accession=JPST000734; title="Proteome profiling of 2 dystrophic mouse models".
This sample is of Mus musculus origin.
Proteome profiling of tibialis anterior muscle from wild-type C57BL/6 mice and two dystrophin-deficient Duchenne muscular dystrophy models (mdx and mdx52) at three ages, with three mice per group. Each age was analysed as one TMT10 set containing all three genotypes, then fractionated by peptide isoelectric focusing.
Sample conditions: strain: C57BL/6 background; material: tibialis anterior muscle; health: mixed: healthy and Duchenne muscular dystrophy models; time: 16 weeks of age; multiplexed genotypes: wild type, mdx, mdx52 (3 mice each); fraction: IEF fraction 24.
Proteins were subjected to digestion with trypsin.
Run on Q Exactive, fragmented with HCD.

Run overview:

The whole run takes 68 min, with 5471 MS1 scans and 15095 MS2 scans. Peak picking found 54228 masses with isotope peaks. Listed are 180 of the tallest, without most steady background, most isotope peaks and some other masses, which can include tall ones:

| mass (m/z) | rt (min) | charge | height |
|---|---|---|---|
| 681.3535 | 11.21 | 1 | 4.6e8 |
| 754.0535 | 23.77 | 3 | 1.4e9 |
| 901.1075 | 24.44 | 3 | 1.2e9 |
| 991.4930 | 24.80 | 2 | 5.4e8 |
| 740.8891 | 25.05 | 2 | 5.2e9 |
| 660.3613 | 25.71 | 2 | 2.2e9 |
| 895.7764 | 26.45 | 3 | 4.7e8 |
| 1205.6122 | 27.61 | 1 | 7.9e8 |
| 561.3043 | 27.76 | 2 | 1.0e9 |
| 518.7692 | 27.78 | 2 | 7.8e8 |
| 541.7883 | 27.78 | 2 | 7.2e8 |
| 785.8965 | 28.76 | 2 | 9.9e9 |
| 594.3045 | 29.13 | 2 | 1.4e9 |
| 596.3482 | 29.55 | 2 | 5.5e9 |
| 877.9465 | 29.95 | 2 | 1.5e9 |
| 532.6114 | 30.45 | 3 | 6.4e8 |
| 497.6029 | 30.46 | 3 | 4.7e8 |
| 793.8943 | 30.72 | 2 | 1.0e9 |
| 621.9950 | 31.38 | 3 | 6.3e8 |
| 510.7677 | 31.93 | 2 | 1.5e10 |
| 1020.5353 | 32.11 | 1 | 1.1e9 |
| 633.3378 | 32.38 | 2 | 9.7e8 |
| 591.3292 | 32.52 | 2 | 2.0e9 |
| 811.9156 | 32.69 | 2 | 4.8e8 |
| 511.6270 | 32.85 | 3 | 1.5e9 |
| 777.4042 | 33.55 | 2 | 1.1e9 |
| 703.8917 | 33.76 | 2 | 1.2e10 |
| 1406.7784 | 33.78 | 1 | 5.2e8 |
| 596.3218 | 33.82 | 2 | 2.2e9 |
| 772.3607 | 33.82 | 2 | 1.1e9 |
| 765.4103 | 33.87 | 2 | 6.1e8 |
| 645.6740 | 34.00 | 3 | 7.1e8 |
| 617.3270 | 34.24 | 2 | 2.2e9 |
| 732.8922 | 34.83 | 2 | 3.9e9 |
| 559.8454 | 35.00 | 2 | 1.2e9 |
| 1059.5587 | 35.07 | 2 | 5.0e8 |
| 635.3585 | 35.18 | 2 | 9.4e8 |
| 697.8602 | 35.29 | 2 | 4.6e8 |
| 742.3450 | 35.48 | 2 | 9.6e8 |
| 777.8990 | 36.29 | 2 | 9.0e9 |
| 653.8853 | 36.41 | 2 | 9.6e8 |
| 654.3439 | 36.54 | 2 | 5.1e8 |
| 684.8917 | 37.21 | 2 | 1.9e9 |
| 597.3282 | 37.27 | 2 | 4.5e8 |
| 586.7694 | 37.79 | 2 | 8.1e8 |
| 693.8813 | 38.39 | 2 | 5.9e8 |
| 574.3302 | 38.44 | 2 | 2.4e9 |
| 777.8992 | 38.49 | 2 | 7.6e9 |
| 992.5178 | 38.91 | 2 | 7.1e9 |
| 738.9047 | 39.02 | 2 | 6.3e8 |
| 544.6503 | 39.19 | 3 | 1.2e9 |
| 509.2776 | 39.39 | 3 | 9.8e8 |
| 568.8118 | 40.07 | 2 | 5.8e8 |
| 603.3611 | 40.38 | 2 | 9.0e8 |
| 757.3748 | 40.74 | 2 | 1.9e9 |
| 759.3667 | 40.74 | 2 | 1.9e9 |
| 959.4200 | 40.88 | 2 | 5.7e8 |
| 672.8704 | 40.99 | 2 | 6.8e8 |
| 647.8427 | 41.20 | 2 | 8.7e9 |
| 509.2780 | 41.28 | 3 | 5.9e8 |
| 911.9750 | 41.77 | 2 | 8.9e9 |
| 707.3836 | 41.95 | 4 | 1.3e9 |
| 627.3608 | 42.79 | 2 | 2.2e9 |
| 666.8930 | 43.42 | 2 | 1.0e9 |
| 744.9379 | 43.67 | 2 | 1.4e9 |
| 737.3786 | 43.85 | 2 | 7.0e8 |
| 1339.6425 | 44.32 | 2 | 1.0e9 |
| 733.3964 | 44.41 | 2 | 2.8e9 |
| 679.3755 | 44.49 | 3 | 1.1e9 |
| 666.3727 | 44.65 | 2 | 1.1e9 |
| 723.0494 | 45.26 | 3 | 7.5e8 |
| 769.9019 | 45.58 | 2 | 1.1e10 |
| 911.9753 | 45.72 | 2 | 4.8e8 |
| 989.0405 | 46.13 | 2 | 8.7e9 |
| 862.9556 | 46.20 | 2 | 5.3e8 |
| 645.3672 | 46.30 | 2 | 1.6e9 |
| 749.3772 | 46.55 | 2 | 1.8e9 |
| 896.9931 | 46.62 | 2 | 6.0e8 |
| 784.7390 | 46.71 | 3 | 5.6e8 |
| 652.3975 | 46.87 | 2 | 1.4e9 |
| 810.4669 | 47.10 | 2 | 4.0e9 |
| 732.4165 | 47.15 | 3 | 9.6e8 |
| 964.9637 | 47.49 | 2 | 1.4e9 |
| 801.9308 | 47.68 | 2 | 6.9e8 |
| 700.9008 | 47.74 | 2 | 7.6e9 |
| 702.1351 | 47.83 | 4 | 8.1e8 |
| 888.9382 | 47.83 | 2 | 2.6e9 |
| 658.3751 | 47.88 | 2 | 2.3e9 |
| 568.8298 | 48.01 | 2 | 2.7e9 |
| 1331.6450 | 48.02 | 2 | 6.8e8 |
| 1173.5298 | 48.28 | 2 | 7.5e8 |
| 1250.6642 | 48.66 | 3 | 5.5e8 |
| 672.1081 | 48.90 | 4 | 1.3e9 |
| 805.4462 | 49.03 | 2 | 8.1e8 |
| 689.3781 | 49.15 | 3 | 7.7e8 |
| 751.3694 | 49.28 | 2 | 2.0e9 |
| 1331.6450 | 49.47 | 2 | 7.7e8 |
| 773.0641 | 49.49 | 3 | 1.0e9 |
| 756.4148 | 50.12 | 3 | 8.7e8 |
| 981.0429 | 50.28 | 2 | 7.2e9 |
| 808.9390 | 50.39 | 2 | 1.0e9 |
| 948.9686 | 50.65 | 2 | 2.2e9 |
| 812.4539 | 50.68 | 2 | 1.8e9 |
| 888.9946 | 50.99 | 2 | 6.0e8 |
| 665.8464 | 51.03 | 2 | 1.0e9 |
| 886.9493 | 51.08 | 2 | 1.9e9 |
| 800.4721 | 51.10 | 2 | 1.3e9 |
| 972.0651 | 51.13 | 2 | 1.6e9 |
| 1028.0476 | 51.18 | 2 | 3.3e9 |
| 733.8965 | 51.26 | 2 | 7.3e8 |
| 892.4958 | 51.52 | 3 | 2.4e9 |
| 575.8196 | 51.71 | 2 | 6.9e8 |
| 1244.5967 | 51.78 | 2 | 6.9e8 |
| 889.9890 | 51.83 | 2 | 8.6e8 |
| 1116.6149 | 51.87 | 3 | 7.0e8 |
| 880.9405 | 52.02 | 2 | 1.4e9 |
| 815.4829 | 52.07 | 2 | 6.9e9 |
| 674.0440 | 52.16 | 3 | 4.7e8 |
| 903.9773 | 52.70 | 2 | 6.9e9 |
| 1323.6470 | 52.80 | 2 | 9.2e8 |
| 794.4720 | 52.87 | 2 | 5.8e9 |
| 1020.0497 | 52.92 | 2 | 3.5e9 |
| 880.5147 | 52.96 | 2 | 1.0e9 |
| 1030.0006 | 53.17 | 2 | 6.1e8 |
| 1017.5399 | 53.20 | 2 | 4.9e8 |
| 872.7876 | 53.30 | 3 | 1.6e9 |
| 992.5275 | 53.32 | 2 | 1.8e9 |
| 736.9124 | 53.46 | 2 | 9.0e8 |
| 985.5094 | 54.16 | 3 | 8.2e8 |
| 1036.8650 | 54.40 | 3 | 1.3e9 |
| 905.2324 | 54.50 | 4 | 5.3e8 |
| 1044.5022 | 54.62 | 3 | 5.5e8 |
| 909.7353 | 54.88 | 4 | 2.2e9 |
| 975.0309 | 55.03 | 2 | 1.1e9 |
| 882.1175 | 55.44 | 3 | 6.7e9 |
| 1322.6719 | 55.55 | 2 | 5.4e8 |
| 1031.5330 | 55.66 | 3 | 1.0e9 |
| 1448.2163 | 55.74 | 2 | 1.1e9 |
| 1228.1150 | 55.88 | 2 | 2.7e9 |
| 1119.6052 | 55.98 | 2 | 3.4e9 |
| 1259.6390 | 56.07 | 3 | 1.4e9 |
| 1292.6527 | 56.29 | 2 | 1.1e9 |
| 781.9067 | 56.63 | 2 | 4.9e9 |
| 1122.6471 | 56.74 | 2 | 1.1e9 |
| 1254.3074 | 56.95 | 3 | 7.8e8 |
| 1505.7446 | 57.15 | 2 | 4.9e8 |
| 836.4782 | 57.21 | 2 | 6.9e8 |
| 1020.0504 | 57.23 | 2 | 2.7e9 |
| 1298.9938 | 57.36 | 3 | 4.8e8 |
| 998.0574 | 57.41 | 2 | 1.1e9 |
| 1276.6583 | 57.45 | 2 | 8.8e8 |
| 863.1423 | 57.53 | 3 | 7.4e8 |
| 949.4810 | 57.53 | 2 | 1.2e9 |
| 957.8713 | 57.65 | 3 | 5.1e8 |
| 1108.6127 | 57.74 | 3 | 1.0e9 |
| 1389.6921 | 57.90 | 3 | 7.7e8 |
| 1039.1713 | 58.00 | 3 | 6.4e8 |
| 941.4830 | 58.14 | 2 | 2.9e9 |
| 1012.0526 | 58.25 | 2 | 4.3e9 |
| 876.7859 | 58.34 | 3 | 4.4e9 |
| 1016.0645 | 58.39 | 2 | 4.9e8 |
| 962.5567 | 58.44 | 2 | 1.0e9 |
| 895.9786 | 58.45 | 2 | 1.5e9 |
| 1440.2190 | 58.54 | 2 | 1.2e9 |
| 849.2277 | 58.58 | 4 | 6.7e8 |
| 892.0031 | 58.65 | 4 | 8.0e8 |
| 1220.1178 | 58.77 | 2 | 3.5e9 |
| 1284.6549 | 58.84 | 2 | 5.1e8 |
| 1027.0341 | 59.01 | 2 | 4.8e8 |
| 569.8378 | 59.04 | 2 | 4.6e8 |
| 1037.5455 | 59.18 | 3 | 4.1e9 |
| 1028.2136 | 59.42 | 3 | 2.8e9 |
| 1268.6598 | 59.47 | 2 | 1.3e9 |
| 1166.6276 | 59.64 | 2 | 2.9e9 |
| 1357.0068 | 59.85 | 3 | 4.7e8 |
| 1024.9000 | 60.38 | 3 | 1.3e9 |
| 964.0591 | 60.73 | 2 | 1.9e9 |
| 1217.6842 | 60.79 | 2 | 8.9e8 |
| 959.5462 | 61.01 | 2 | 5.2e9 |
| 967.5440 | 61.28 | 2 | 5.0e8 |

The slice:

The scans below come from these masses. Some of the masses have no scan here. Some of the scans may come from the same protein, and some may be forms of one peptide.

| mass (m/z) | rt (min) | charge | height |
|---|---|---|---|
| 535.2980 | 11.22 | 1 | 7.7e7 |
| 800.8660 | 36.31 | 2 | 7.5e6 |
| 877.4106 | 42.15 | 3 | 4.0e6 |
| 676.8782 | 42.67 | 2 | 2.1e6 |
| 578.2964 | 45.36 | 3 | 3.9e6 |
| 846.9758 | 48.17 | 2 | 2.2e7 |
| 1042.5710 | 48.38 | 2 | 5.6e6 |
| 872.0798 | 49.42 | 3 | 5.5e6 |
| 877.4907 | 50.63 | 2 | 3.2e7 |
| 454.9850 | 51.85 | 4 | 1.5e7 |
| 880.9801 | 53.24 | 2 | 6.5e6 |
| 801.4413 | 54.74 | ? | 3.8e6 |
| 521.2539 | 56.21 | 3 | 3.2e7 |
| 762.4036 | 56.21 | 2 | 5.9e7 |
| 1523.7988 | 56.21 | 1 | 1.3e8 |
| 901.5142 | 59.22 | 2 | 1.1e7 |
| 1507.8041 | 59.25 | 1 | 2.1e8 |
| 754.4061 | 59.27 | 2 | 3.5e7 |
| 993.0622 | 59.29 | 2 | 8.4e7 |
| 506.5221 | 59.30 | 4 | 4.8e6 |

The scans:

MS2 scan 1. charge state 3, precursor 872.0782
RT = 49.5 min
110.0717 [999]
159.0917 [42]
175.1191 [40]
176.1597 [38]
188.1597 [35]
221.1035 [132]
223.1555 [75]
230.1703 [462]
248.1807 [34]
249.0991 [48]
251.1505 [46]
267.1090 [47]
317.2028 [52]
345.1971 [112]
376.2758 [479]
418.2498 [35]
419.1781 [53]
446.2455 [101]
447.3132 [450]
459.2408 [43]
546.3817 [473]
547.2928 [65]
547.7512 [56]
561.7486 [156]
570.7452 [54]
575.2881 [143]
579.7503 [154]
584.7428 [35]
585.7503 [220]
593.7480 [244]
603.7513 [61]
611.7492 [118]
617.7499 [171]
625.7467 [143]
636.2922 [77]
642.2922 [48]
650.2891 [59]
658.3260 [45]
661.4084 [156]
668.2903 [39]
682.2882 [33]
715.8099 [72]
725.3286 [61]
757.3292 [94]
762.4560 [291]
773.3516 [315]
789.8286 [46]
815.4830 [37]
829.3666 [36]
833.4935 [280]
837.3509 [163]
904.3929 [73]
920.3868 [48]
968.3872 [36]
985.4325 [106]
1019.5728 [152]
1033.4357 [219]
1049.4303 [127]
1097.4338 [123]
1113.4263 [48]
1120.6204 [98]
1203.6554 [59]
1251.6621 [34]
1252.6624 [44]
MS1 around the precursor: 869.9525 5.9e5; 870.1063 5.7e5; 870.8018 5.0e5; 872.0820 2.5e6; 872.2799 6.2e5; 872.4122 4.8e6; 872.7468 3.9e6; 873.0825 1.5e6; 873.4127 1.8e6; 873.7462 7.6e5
Labelled peaks: 376.2758 [y1], 447.3132 [y2], 546.3817 [y3], 661.4084 [y4], 762.4560 [y5], 833.4935 [y6], 1019.5728 [y7], 1120.6204 [y8], 1251.6621 [y9], 317.2028 [b1], 446.2455 [b2], 575.2881 [b3], 837.3509 [b5], 1113.4263 [b7], 625.7467 [b8 2+], 682.2882 [b9 2+], 815.4830 [y6-H2O], 658.3260 [b4-CH4SO], 773.3516 [b5-CH4SO], 920.3868 [b6-CH4SO], 1049.4303 [b7-CH4SO], 418.2498 [a2], 547.2928 [a3], 223.1555 [int HI-CO], 249.0991 [int EH-H2O], 251.1505 [int HI], 267.1090 [int EH], 419.1781 [int MTW], 110.0717 [immonium H], 159.0917 [immonium W], 230.1703 [cleaved tag], 1252.6624 [y9 isotope]
Sequences that fit:
1. [TMT6plex]-SEEM[Oxidation]DM[Oxidation]EHIMTWATDVAK[TMT6plex] (more likely than not)
2. [TMT6plex]-SEEM[Oxidation]DMEHIM[Oxidation]TWATDVAK[TMT6plex] (less likely)
The peaks do not settle the modification site.
Protein: Mitogen-activated protein kinase kinase kinase 20 (Map3k20, Q9ESL4)

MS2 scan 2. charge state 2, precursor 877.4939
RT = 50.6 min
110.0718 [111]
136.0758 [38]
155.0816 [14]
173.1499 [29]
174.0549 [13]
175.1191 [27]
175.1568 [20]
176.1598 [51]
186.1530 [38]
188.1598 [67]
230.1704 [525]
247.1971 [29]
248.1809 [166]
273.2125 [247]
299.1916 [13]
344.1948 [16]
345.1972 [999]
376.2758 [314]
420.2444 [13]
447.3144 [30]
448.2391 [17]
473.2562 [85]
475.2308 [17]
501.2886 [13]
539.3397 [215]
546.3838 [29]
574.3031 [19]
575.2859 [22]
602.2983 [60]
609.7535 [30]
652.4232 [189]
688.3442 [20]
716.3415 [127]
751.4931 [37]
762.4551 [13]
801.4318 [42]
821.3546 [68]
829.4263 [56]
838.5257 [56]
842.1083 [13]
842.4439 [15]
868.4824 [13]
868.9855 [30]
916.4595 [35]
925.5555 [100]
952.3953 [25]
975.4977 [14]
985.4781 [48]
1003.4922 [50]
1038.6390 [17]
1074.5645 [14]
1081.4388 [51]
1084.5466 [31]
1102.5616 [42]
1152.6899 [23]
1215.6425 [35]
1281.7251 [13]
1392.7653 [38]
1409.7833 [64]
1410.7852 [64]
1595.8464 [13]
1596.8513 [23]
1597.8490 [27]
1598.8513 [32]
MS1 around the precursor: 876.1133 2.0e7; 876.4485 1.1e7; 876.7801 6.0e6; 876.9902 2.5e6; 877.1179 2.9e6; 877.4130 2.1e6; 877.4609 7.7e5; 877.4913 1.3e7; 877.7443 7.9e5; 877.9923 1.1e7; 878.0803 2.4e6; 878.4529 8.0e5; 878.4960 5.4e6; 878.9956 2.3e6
Labelled peaks: 376.2758 [y1], 539.3397 [y2], 652.4232 [y3], 751.4931 [y4], 838.5257 [y5], 925.5555 [y6], 1038.6390 [y7], 1152.6899 [y8], 1281.7251 [y9], 1409.7833 [y10], 345.1972 [b1], 473.2562 [b2], 602.2983 [b3], 716.3415 [b4], 829.4263 [b5], 916.4595 [b6], 1003.4922 [b7], 1102.5616 [b8], 1215.6425 [b9], 1392.7653 [y10-NH3], 985.4781 [b7-H2O], 1084.5466 [b8-H2O], 574.3031 [a3], 688.3442 [a4], 801.4318 [a5], 975.4977 [a7], 1074.5645 [a8], 868.4824 [precursor-H2O 2+], 868.9855 [precursor-NH3 2+], 136.0758 [immonium Y], 230.1704 [cleaved tag], 1410.7852 [y10 isotope]
Sequences that fit:
1. [TMT6plex]-N[Deamidated]QENISSVLYK[TMT6plex] (about even)
2. [TMT6plex]-N[Deamidated]QENLSSVLYK[TMT6plex] (about even)
The sequence fits with Ile and with Leu.
Protein: Nebulin (Neb, A0A571BF58)

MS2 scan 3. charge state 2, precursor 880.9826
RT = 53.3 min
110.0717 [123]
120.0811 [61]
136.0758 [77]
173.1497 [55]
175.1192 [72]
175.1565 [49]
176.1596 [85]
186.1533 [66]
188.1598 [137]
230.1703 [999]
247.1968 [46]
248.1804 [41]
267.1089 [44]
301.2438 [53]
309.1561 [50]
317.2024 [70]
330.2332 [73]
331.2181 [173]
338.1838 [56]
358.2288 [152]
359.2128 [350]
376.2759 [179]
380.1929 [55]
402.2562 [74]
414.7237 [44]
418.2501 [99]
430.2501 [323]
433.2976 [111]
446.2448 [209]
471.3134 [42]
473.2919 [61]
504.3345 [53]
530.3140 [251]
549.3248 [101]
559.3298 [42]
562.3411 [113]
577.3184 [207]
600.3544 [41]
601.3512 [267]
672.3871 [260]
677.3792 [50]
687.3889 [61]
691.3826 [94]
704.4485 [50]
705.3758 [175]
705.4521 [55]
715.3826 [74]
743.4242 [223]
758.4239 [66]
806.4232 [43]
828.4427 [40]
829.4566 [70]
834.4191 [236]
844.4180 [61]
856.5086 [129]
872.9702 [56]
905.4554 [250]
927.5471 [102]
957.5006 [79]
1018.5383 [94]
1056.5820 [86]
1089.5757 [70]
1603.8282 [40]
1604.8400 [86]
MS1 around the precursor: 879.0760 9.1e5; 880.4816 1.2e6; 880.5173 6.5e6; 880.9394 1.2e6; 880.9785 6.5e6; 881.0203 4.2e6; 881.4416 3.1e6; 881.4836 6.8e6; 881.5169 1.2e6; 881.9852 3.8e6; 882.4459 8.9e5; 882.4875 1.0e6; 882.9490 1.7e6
Labelled peaks: 376.2759 [y1], 473.2919 [y2], 530.3140 [y3], 601.3512 [y4], 672.3871 [y5], 743.4242 [y6], 856.5086 [y7], 927.5471 [y8], 1056.5820 [y9], 359.2128 [b1], 430.2501 [b2], 577.3184 [b3], 705.3758 [b4], 834.4191 [b5], 905.4554 [b6], 1018.5383 [b7], 1089.5757 [b8], 331.2181 [a1], 402.2562 [a2], 549.3248 [a3], 677.3792 [a4], 806.4232 [a5], 120.0811 [immonium F], 230.1703 [cleaved tag]
Sequences that fit:
1. [TMT6plex]-EAFQEALAAAGD[Dehydrated]K[TMT6plex] (highly likely)
Protein: Thioredoxin (Txn, P10639)

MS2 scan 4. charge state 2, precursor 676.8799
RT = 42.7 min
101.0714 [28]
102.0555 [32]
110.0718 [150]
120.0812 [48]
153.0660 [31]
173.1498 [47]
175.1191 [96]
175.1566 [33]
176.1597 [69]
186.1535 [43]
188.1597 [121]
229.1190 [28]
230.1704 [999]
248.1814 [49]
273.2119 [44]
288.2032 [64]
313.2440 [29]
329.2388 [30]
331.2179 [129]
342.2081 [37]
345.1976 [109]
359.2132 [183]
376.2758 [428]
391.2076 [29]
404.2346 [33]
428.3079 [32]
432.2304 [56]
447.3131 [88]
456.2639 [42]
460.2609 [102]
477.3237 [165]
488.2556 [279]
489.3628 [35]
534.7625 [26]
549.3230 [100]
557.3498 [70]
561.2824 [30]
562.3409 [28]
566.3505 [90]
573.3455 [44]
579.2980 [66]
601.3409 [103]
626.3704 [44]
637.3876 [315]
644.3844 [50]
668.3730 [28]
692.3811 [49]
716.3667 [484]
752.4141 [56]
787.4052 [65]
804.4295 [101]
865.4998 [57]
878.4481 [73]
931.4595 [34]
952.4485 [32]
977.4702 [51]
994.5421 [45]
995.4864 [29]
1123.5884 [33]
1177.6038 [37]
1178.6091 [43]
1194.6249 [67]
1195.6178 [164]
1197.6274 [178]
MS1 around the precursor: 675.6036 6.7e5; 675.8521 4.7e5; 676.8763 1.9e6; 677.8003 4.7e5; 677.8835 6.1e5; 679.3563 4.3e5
Labelled peaks: 376.2758 [y1], 566.3505 [y2], 637.3876 [y3], 752.4141 [y4], 865.4998 [y5], 994.5421 [y6], 359.2132 [b1], 488.2556 [b2], 601.3409 [b3], 716.3667 [b4], 787.4052 [b5], 977.4702 [b6], 549.3230 [y2-NH3], 331.2179 [a1], 460.2609 [a2], 573.3455 [a3], 229.1190 [int LD], 102.0555 [immonium E], 230.1704 [cleaved tag]
Sequences that fit:
1. [TMT6plex]-EELDAW[Trp->Kynurenin]K[TMT6plex] (highly likely)
Protein: von Willebrand factor A domain-containing protein 8 (Vwa8, Q8CC88)

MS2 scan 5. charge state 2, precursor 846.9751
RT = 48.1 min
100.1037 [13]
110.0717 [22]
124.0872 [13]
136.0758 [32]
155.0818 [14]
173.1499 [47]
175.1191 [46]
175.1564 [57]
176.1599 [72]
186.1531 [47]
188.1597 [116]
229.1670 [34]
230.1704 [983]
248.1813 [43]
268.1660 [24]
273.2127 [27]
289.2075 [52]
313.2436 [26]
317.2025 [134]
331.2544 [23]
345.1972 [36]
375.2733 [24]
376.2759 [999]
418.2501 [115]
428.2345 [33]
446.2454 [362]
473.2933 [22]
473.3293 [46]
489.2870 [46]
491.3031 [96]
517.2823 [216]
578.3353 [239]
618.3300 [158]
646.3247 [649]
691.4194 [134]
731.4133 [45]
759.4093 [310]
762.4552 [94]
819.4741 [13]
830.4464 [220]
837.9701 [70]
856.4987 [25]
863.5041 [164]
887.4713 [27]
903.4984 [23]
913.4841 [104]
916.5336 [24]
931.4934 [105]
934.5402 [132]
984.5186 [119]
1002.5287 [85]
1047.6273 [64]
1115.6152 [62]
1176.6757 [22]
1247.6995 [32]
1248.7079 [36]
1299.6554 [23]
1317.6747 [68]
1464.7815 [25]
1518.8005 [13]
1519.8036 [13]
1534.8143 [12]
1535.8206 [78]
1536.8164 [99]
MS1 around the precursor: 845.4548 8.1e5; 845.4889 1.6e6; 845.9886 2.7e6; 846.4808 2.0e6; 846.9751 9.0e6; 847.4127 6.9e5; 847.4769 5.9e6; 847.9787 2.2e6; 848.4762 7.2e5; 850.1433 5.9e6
Labelled peaks: 376.2759 [y1], 491.3031 [y2], 578.3353 [y3], 691.4194 [y4], 762.4552 [y5], 863.5041 [y6], 934.5402 [y7], 1047.6273 [y8], 1176.6757 [y9], 1247.6995 [y10], 317.2025 [b1], 446.2454 [b2], 517.2823 [b3], 646.3247 [b4], 759.4093 [b5], 830.4464 [b6], 931.4934 [b7], 1002.5287 [b8], 1115.6152 [b9], 1317.6747 [b11], 473.2933 [y2-H2O], 916.5336 [y7-H2O], 428.2345 [b2-H2O], 913.4841 [b7-H2O], 984.5186 [b8-H2O], 1299.6554 [b11-H2O], 289.2075 [a1], 418.2501 [a2], 489.2870 [a3], 618.3300 [a4], 731.4133 [a5], 903.4984 [a7], 837.9701 [precursor-H2O 2+], 230.1704 [cleaved tag], 1248.7079 [y10 isotope]
Sequences that fit:
1. [TMT6plex]-SEAELATALSDK[TMT6plex] (almost certain)
Protein: Lamin-B2 (Lmnb2, P21619)

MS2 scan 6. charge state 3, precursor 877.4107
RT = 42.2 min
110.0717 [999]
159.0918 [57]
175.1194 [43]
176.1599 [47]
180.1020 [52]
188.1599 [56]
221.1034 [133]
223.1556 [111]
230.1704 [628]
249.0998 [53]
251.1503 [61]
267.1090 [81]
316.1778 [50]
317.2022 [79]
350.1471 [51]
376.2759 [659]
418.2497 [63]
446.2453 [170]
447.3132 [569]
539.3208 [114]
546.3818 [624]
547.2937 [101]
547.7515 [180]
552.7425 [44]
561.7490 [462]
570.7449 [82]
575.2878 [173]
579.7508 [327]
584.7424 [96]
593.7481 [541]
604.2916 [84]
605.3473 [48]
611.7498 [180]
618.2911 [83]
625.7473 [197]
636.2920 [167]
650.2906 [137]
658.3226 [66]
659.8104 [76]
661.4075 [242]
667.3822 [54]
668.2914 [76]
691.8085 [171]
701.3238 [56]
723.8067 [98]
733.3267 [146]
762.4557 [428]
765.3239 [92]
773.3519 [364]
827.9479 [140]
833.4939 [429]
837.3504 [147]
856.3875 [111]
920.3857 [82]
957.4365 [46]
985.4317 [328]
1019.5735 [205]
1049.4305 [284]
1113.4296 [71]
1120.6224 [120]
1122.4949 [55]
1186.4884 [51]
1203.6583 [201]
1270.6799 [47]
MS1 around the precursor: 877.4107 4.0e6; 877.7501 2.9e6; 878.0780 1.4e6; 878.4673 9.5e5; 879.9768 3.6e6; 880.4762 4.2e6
Labelled peaks: 376.2759 [y1], 447.3132 [y2], 546.3818 [y3], 661.4075 [y4], 762.4557 [y5], 833.4939 [y6], 1019.5735 [y7], 1120.6224 [y8], 317.2022 [b1], 446.2453 [b2], 575.2878 [b3], 1113.4296 [b7], 625.7473 [b8 2+], 1203.6583 [y9-CH4SO], 418.2497 [a2], 547.2937 [a3], 223.1556 [int HI-CO], 249.0998 [int EH-H2O], 251.1503 [int HI], 267.1090 [int EH], 110.0717 [immonium H], 159.0918 [immonium W], 230.1704 [cleaved tag]
Sequences that fit:
1. [TMT6plex]-SEEM[Dioxidation]DMEHIM[Oxidation]TWATDVAK[TMT6plex] (about even)
2. [TMT6plex]-SEEMDM[Dioxidation]EHIM[Oxidation]TWATDVAK[TMT6plex] (less likely)
The peaks do not settle the modification site.
Protein: Mitogen-activated protein kinase kinase kinase 20 (Map3k20, Q9ESL4)

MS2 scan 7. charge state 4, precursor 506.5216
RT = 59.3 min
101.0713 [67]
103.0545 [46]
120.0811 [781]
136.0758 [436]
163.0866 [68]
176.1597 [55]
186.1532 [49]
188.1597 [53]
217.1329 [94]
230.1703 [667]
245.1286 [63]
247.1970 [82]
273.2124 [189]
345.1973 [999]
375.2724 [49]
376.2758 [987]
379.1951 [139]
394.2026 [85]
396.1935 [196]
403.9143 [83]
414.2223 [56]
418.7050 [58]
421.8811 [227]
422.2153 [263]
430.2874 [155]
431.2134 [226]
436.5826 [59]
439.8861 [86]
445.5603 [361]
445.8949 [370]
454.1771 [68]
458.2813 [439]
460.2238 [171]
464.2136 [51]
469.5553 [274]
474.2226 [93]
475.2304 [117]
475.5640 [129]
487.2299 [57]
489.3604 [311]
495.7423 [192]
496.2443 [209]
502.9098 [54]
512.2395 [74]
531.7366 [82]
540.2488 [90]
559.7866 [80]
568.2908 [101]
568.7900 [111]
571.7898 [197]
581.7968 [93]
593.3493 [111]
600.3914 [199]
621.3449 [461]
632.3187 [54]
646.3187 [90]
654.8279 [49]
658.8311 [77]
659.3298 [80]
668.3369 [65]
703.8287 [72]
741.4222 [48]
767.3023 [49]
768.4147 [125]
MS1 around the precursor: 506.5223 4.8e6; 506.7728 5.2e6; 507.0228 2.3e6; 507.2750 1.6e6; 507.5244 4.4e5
Labelled peaks: 376.2758 [y1], 489.3604 [y2], 571.7898 [y7 2+], 345.1973 [b1], 458.2813 [b2], 621.3449 [b3], 768.4147 [b4], 600.3914 [y3-NH3], 430.2874 [a2], 593.3493 [a3], 217.1329 [int PF-CO], 245.1286 [int PF], 767.3023 [int PFQD[Cation:Ca]QL], 101.0713 [immonium Q], 120.0811 [immonium F], 136.0758 [immonium Y], 230.1703 [cleaved tag]
Sequences that fit:
1. [TMT6plex]-DIYFLPFQDQLK[TMT6plex], carrying a calcium ion in place of two protons (+37.947 Da) at an undetermined site (highly likely)
Protein: von Willebrand factor A domain-containing protein 8 (Vwa8, Q8CC88)

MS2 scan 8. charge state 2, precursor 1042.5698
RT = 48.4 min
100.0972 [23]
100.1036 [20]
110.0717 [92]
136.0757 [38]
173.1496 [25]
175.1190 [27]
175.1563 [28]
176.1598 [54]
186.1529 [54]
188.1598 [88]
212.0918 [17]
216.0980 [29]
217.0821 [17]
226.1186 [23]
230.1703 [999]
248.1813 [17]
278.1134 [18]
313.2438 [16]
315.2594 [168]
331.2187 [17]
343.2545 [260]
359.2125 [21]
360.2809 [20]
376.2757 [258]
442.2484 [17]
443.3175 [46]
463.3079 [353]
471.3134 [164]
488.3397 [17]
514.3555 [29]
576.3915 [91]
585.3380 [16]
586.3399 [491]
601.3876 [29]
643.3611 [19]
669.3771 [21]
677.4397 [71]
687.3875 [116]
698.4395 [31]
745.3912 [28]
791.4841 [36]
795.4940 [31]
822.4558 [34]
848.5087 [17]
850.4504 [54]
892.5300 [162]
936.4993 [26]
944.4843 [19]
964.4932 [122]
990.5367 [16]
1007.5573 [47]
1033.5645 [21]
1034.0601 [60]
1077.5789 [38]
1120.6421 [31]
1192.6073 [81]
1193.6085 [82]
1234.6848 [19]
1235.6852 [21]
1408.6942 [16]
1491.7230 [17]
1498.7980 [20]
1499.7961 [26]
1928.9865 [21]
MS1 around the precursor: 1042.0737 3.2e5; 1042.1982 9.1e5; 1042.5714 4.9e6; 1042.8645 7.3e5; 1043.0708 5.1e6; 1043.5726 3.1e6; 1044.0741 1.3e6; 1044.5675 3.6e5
Labelled peaks: 376.2757 [y1], 463.3079 [y2], 576.3915 [y3], 677.4397 [y4], 791.4841 [y5], 892.5300 [y6], 1007.5573 [y7], 1120.6421 [y8], 1234.6848 [y9], 1498.7980 [y11], 343.2545 [b1], 471.3134 [b2], 586.3399 [b3], 687.3875 [b4], 850.4504 [b5], 964.4932 [b6], 1077.5789 [b7], 1192.6073 [b8], 990.5367 [y7-NH3], 669.3771 [b4-H2O], 1491.7230 [b11-NH3], 315.2594 [a1], 443.3175 [a2], 822.4558 [a5], 936.4993 [a6], 1033.5645 [precursor-H2O 2+], 1034.0601 [precursor-NH3 2+], 216.0980 [int TN], 217.0821 [int DT], 278.1134 [int YN], 136.0757 [immonium Y], 230.1703 [cleaved tag], 1193.6085 [b8 isotope], 1235.6852 [y9 isotope], 1499.7961 [y11 isotope]
Sequences that fit:
1. [TMT6plex]-LQDTYNLDTNTISK[TMT6plex] (almost certain)
Protein: Prolyl 4-hydroxylase subunit alpha-1 (P4ha1, Q60715)

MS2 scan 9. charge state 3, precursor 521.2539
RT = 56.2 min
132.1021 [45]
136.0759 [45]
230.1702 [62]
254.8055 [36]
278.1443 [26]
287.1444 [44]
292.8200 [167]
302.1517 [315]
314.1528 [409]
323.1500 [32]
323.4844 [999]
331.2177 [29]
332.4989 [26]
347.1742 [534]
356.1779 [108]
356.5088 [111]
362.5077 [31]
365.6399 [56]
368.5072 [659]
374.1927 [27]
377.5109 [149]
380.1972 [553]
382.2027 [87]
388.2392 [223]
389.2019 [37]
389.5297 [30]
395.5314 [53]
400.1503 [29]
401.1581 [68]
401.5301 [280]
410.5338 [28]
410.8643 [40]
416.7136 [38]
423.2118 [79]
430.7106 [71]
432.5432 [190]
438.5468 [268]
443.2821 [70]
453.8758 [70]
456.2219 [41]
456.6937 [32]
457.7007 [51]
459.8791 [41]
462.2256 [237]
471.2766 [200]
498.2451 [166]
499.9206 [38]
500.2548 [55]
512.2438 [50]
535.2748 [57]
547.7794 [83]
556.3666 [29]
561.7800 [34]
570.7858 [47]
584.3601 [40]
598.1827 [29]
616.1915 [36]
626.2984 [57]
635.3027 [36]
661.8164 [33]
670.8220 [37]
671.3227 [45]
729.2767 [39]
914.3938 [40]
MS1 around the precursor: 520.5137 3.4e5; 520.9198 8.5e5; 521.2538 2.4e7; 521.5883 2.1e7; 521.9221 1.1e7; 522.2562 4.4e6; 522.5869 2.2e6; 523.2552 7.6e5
Labelled peaks: 132.1021 [y1], 914.3938 [y8], 331.2177 [b1], 388.2392 [b2], 535.2748 [b3], 729.2767 [y6-NH3], 471.2766 [b3-CH4SO], 584.3601 [b4-CH4SO], 499.9206 [precursor-CH4SO 3+], 136.0759 [immonium Y], 230.1702 [cleaved tag], 500.2548 [precursor-CH4SO 3+ isotope]
Sequences that fit:
1. [TMT6plex]-TGM[Oxidation]LPANYVEAI with a calcium ion in place of two protons (+37.947 Da) (unlocalised) (less likely)
Protein: Nebulin (Neb, A0A571BF58), if the peptide is right

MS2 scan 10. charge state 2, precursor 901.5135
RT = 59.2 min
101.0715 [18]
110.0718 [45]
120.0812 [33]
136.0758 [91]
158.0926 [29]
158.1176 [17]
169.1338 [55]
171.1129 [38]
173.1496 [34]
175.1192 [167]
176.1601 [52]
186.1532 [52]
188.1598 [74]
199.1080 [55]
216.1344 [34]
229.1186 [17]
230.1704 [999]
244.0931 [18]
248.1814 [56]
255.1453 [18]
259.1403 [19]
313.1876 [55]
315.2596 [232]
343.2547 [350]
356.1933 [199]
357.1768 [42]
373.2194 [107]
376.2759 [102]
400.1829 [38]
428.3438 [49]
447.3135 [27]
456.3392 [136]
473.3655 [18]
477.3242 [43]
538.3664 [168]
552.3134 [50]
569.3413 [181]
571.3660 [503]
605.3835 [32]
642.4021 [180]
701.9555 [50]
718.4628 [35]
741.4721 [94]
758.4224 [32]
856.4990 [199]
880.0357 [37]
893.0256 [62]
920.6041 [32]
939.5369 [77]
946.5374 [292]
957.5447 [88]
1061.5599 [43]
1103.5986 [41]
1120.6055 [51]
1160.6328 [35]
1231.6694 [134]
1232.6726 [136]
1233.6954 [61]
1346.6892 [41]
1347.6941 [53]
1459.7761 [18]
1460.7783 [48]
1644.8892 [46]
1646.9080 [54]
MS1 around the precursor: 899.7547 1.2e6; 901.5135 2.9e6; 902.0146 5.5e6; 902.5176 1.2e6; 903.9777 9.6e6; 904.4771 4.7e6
Labelled peaks: 175.1192 [y1], 373.2194 [y3], 569.3413 [y5], 946.5374 [y8], 1061.5599 [y9], 1160.6328 [y10], 1231.6694 [y11], 1346.6892 [y12], 1459.7761 [y13], 343.2547 [b1], 456.3392 [b2], 571.3660 [b3], 642.4021 [b4], 741.4721 [b5], 856.4990 [b6], 957.5447 [b7], 1120.6055 [b8], 1233.6954 [b9], 158.0926 [y1-NH3], 259.1403 [y2-NH3], 356.1933 [y3-NH3], 552.3134 [y5-NH3], 939.5369 [b7-H2O], 315.2596 [a1], 428.3438 [a2], 171.1129 [int AV], 199.1080 [int PT], 229.1186 [int LD], 136.0758 [immonium Y], 230.1704 [cleaved tag], 1232.6726 [y11 isotope], 1347.6941 [y12 isotope]
Sequences that fit:
1. [TMT6plex]-LLDAVDTYIPVPTR (almost certain)
Protein: Elongation factor Tu, mitochondrial (Tufm, Q8BFR5)

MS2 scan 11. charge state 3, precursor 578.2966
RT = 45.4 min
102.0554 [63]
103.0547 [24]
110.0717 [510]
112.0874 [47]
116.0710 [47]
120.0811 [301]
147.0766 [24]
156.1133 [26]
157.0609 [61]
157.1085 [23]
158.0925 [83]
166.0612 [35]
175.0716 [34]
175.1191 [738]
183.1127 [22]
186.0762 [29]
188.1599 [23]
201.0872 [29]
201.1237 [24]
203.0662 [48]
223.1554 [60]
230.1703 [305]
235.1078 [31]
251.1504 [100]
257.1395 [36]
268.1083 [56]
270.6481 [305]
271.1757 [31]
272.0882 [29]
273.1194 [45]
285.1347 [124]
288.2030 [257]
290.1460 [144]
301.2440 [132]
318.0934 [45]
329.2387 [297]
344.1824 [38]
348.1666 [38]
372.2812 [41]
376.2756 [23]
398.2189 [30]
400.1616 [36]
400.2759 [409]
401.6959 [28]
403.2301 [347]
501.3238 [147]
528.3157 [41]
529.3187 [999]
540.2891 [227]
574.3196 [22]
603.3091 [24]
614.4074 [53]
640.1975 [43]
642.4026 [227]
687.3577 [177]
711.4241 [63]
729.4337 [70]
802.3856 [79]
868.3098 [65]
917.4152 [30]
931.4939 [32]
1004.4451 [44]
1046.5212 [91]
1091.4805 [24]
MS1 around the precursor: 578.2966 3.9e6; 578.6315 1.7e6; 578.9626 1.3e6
Labelled peaks: 175.1191 [y1], 290.1460 [y2], 403.2301 [y3], 540.2891 [y4], 270.6481 [y4 2+], 687.3577 [y5], 344.1824 [y5 2+], 802.3856 [y6], 401.6959 [y6 2+], 917.4152 [y7], 1004.4451 [y8], 1091.4805 [y9], 329.2387 [b1], 400.2759 [b2], 529.3187 [b3], 642.4026 [b4], 729.4337 [b5], 931.4939 [b7], 1046.5212 [b8], 157.1085 [y1-H2O], 158.0925 [y1-NH3], 273.1194 [y2-NH3], 711.4241 [b5-H2O], 301.2440 [a1], 372.2812 [a2], 501.3238 [a3], 614.4074 [a4], 147.0766 [int SS-CO], 157.0609 [int SS-H2O], 175.0716 [int SS], 183.1127 [int LS-H2O], 201.0872 [int AE], 201.1237 [int LS], 203.0662 [int SD], 223.1554 [int HL-CO], 251.1504 [int HL], 257.1395 [int FH-CO], 285.1347 [int FH], 318.0934 [int SDD], 398.2189 [int FHL], 400.1616 [int DFH], 102.0554 [immonium E], 110.0717 [immonium H], 112.0874 [immonium R-NH3], 120.0811 [immonium F], 230.1703 [cleaved tag]
Sequences that fit:
1. [TMT6plex]-VAELSSDDFHLDR (almost certain)
Protein: Golgi apparatus protein 1 (Glg1, Q61543)

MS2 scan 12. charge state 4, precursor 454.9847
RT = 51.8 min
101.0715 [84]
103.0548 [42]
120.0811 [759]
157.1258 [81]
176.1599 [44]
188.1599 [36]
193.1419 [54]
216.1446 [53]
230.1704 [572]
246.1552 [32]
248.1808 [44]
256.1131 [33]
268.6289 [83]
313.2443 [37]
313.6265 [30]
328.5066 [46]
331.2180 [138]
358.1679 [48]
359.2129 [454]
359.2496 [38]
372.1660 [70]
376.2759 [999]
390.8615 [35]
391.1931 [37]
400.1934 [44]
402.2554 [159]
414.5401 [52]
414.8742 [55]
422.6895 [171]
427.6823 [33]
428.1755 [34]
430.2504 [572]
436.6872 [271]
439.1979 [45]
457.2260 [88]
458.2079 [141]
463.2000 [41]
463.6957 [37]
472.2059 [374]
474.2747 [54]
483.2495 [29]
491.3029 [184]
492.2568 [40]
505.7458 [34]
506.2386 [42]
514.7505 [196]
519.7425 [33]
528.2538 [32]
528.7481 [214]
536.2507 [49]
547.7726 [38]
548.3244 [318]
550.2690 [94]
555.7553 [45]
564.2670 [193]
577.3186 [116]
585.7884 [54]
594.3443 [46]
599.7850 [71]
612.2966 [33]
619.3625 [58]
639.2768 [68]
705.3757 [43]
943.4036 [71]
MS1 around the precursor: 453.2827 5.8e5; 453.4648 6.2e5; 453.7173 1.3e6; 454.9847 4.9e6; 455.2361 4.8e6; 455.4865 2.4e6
Against scan 3, this peptide measures about 55.96 Da heavier. Recurring here: that scan's b1, b2, b3, b4 and y1.
Labelled peaks: 376.2759 [y1], 491.3029 [y2], 246.1552 [y2 2+], 548.3244 [y3], 619.3625 [y4], 359.2129 [b1], 430.2504 [b2], 577.3186 [b3], 705.3757 [b4], 943.4036 [b6], 359.2496 [y1-NH3], 474.2747 [y2-NH3], 547.7726 [y9-H2O 2+], 612.2966 [y10-NH3 2+], 331.2180 [a1], 402.2554 [a2], 101.0715 [immonium Q], 120.0811 [immonium F], 230.1704 [cleaved tag]
Sequences that fit:
1. [TMT6plex]-EAFQEALAAAGDK[TMT6plex] plus a calcium ion in place of two protons (+37.947 Da), site not determined (highly likely)
Protein: Thioredoxin (Txn, P10639)

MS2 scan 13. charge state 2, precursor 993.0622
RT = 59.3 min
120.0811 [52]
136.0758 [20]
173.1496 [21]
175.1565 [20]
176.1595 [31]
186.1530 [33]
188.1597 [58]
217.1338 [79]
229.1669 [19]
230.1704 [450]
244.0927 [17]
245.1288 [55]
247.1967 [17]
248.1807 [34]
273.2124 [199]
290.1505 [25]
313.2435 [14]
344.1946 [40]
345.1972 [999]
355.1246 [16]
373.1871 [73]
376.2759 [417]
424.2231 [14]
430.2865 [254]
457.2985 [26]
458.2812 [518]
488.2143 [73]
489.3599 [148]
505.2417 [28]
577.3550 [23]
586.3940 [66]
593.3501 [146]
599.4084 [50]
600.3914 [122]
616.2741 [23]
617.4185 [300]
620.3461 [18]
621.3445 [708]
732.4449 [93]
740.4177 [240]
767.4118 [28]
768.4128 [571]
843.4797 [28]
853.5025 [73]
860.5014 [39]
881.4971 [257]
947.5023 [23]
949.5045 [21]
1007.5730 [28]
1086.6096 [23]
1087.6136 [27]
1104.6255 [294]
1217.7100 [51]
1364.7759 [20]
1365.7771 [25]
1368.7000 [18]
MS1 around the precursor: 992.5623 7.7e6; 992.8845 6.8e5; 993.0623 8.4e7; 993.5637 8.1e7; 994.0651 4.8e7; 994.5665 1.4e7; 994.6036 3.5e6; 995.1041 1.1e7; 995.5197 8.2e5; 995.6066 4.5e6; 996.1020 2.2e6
Relative to scan 7, the neutral mass is about 37.95 Da lighter. Shared peaks include that scan's b1, b2, b3, b4, y1 and y2.
Labelled peaks: 376.2759 [y1], 489.3599 [y2], 617.4185 [y3], 732.4449 [y4], 860.5014 [y5], 1007.5730 [y6], 1104.6255 [y7], 1217.7100 [y8], 1364.7759 [y9], 345.1972 [b1], 458.2812 [b2], 621.3445 [b3], 768.4128 [b4], 881.4971 [b5], 1368.7000 [b9], 599.4084 [y3-H2O], 600.3914 [y3-NH3], 843.4797 [y5-NH3], 1086.6096 [y7-H2O], 430.2865 [a2], 593.3501 [a3], 740.4177 [a4], 853.5025 [a5], 217.1338 [int PF-CO], 244.0927 [int QD], 245.1288 [int PF], 373.1871 [int PFQ], 424.2231 [int IYF], 488.2143 [int PFQD], 616.2741 [int PFQDQ], 120.0811 [immonium F], 136.0758 [immonium Y], 230.1704 [cleaved tag], 1087.6136 [y7-H2O isotope], 1365.7771 [y9 isotope]
Sequences that fit:
1. [TMT6plex]-DIYFLPFQDQLK[TMT6plex] (almost certain)
Protein: von Willebrand factor A domain-containing protein 8 (Vwa8, Q8CC88)

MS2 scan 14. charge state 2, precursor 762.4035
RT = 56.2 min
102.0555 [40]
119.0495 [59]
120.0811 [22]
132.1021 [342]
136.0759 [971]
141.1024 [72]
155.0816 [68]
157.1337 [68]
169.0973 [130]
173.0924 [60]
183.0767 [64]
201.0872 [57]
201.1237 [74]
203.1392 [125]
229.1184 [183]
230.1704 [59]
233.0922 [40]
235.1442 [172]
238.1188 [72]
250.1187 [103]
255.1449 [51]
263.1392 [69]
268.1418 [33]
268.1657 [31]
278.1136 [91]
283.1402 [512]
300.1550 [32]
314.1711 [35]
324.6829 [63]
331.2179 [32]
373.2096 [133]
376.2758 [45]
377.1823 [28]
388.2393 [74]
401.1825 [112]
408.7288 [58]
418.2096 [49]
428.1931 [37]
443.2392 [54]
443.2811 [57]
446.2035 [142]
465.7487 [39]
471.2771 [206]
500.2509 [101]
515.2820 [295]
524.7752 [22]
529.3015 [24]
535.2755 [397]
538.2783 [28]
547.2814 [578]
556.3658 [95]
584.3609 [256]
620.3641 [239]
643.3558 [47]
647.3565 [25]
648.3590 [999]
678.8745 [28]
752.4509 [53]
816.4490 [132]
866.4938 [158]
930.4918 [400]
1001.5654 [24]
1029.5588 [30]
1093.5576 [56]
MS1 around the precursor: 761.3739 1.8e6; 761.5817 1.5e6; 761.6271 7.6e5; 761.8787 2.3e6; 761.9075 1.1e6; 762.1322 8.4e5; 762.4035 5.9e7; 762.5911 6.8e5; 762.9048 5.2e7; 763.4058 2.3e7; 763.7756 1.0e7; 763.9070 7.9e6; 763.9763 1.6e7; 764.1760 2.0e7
Labelled peaks: 132.1021 [y1], 203.1392 [y2], 331.2179 [b1], 388.2393 [b2], 535.2755 [b3], 648.3590 [b4], 816.4490 [b6], 930.4918 [b7], 1093.5576 [b8], 314.1711 [y3-H2O], 471.2771 [b3-CH4SO], 584.3609 [b4-CH4SO], 752.4509 [b6-CH4SO], 866.4938 [b7-CH4SO], 1029.5588 [b8-CH4SO], 620.3641 [a4], 141.1024 [int PA-CO], 169.0973 [int PA], 173.0924 [int EA-CO], 183.0767 [int EA-H2O], 201.0872 [int EA], 201.1237 [int VE-CO], 229.1184 [int VE], 235.1442 [int YV-CO], 250.1187 [int NY-CO], 263.1392 [int YV], 278.1136 [int NY], 283.1402 [int PAN], 300.1550 [int VEA], 377.1823 [int NYV], 446.2035 [int PANY], 102.0555 [immonium E], 136.0759 [immonium Y], 230.1704 [cleaved tag]
Sequences that fit:
1. [TMT6plex]-TGM[Oxidation]LPANYVEAI (almost certain)
Protein: Nebulin (Neb, A0A571BF58)

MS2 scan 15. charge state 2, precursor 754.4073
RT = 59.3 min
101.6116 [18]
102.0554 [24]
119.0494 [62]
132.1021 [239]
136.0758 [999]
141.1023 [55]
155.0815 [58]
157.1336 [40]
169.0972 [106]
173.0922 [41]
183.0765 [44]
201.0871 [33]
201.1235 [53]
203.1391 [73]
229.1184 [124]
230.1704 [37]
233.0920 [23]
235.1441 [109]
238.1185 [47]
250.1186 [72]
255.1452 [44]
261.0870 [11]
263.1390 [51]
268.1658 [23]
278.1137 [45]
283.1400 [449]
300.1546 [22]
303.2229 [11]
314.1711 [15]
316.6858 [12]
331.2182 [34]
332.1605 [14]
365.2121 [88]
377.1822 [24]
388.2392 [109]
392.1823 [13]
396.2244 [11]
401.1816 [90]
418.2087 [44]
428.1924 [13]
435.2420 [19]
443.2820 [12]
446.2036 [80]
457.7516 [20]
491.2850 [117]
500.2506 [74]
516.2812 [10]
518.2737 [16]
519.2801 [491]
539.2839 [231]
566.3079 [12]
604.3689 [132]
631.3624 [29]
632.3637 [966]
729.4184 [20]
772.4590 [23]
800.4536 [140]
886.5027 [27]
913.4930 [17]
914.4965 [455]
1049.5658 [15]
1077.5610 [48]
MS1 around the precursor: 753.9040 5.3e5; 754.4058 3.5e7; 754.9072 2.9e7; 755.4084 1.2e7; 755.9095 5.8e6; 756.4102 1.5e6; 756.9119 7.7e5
Against scan 14, the neutral mass is about 15.99 Da lighter. Recurring here: scan 14's b1, b2, y1 and y2. Shifted by that mass: that scan's b3 to 519.2801, b4 to 632.3637, b6 to 800.4536, b7 to 914.4965, b8 to 1077.5610.
Labelled peaks: 132.1021 [y1], 203.1391 [y2], 331.2182 [b1], 388.2392 [b2], 519.2801 [b3], 632.3637 [b4], 729.4184 [b5], 800.4536 [b6], 914.4965 [b7], 1077.5610 [b8], 314.1711 [y3-H2O], 303.2229 [a1], 491.2850 [a3], 604.3689 [a4], 772.4590 [a6], 886.5027 [a7], 1049.5658 [a8], 141.1023 [int PA-CO], 169.0972 [int PA], 173.0922 [int EA-CO], 183.0765 [int EA-H2O], 201.0871 [int EA], 201.1235 [int VE-CO], 229.1184 [int VE], 235.1441 [int YV-CO], 250.1186 [int NY-CO], 263.1390 [int YV], 278.1137 [int NY], 283.1400 [int PAN], 300.1546 [int VEA], 377.1822 [int NYV], 392.1823 [int YVE], 396.2244 [int LPAN], 446.2036 [int PANY], 102.0554 [immonium E], 136.0758 [immonium Y], 230.1704 [cleaved tag]
Sequences that fit:
1. [TMT6plex]-TGMLPANYVEAI (almost certain)
Protein: Nebulin (Neb, A0A571BF58)

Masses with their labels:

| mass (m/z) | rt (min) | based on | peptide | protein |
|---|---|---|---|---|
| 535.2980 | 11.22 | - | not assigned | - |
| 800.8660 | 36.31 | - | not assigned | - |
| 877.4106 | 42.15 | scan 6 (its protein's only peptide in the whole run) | [TMT6plex]-SEEM[Dioxidation]DMEHIM[Oxidation]TWATDVAK[TMT6plex] (site uncertain) | Map3k20 (rests on one peptide) |
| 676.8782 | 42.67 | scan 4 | [TMT6plex]-EELDAW[Trp->Kynurenin]K[TMT6plex] | Vwa8 |
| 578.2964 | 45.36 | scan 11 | [TMT6plex]-VAELSSDDFHLDR | Glg1 |
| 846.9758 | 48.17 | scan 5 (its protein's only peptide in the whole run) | [TMT6plex]-SEAELATALSDK[TMT6plex] | Lmnb2 (rests on one peptide) |
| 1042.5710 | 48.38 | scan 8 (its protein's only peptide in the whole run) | [TMT6plex]-LQDTYNLDTNTISK[TMT6plex] | P4ha1 (rests on one peptide) |
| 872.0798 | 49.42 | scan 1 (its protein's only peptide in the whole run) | [TMT6plex]-SEEM[Oxidation]DM[Oxidation]EHIMTWATDVAK[TMT6plex] (site uncertain) | Map3k20 (rests on one peptide) |
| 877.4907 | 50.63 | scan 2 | [TMT6plex]-N[Deamidated]QENISSVLYK[TMT6plex] (I or L uncertain) | Neb |
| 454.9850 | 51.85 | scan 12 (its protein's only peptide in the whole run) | [TMT6plex]-EAFQEALAAAGDK[TMT6plex] and a calcium ion in place of two protons (+37.947 Da), position not fixed by the fragments | Txn (rests on one peptide) |
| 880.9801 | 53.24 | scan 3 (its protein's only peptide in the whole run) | [TMT6plex]-EAFQEALAAAGD[Dehydrated]K[TMT6plex] | Txn (rests on one peptide) |
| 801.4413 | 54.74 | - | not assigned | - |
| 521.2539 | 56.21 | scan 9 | [TMT6plex]-TGM[Oxidation]LPANYVEAI, carrying a calcium ion in place of two protons (+37.947 Da) at an undetermined site (only a guess) | Neb, if the peptide is right |
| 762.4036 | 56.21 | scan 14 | [TMT6plex]-TGM[Oxidation]LPANYVEAI | Neb |
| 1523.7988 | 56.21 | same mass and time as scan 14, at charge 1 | [TMT6plex]-TGM[Oxidation]LPANYVEAI | Neb |
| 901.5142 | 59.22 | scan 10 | [TMT6plex]-LLDAVDTYIPVPTR | Tufm |
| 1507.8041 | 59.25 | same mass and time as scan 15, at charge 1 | [TMT6plex]-TGMLPANYVEAI | Neb |
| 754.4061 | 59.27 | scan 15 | [TMT6plex]-TGMLPANYVEAI | Neb |
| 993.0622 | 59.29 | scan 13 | [TMT6plex]-DIYFLPFQDQLK[TMT6plex] | Vwa8 |
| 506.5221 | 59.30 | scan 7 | [TMT6plex]-DIYFLPFQDQLK[TMT6plex] plus a calcium ion in place of two protons (+37.947 Da), site not determined | Vwa8 |

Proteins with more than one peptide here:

- Scans 2, 14 and 15: 2 peptides of Nebulin (Neb, A0A571BF58). These scans cover residues 7121-7131 and 7512-7523 of its 7523 residues. Scan 9 may belong here too.
- Scans 4, 7 and 13: 2 peptides of von Willebrand factor A domain-containing protein 8 (Vwa8, Q8CC88). These scans cover residues 221-227 and 264-275 of its 1905 residues.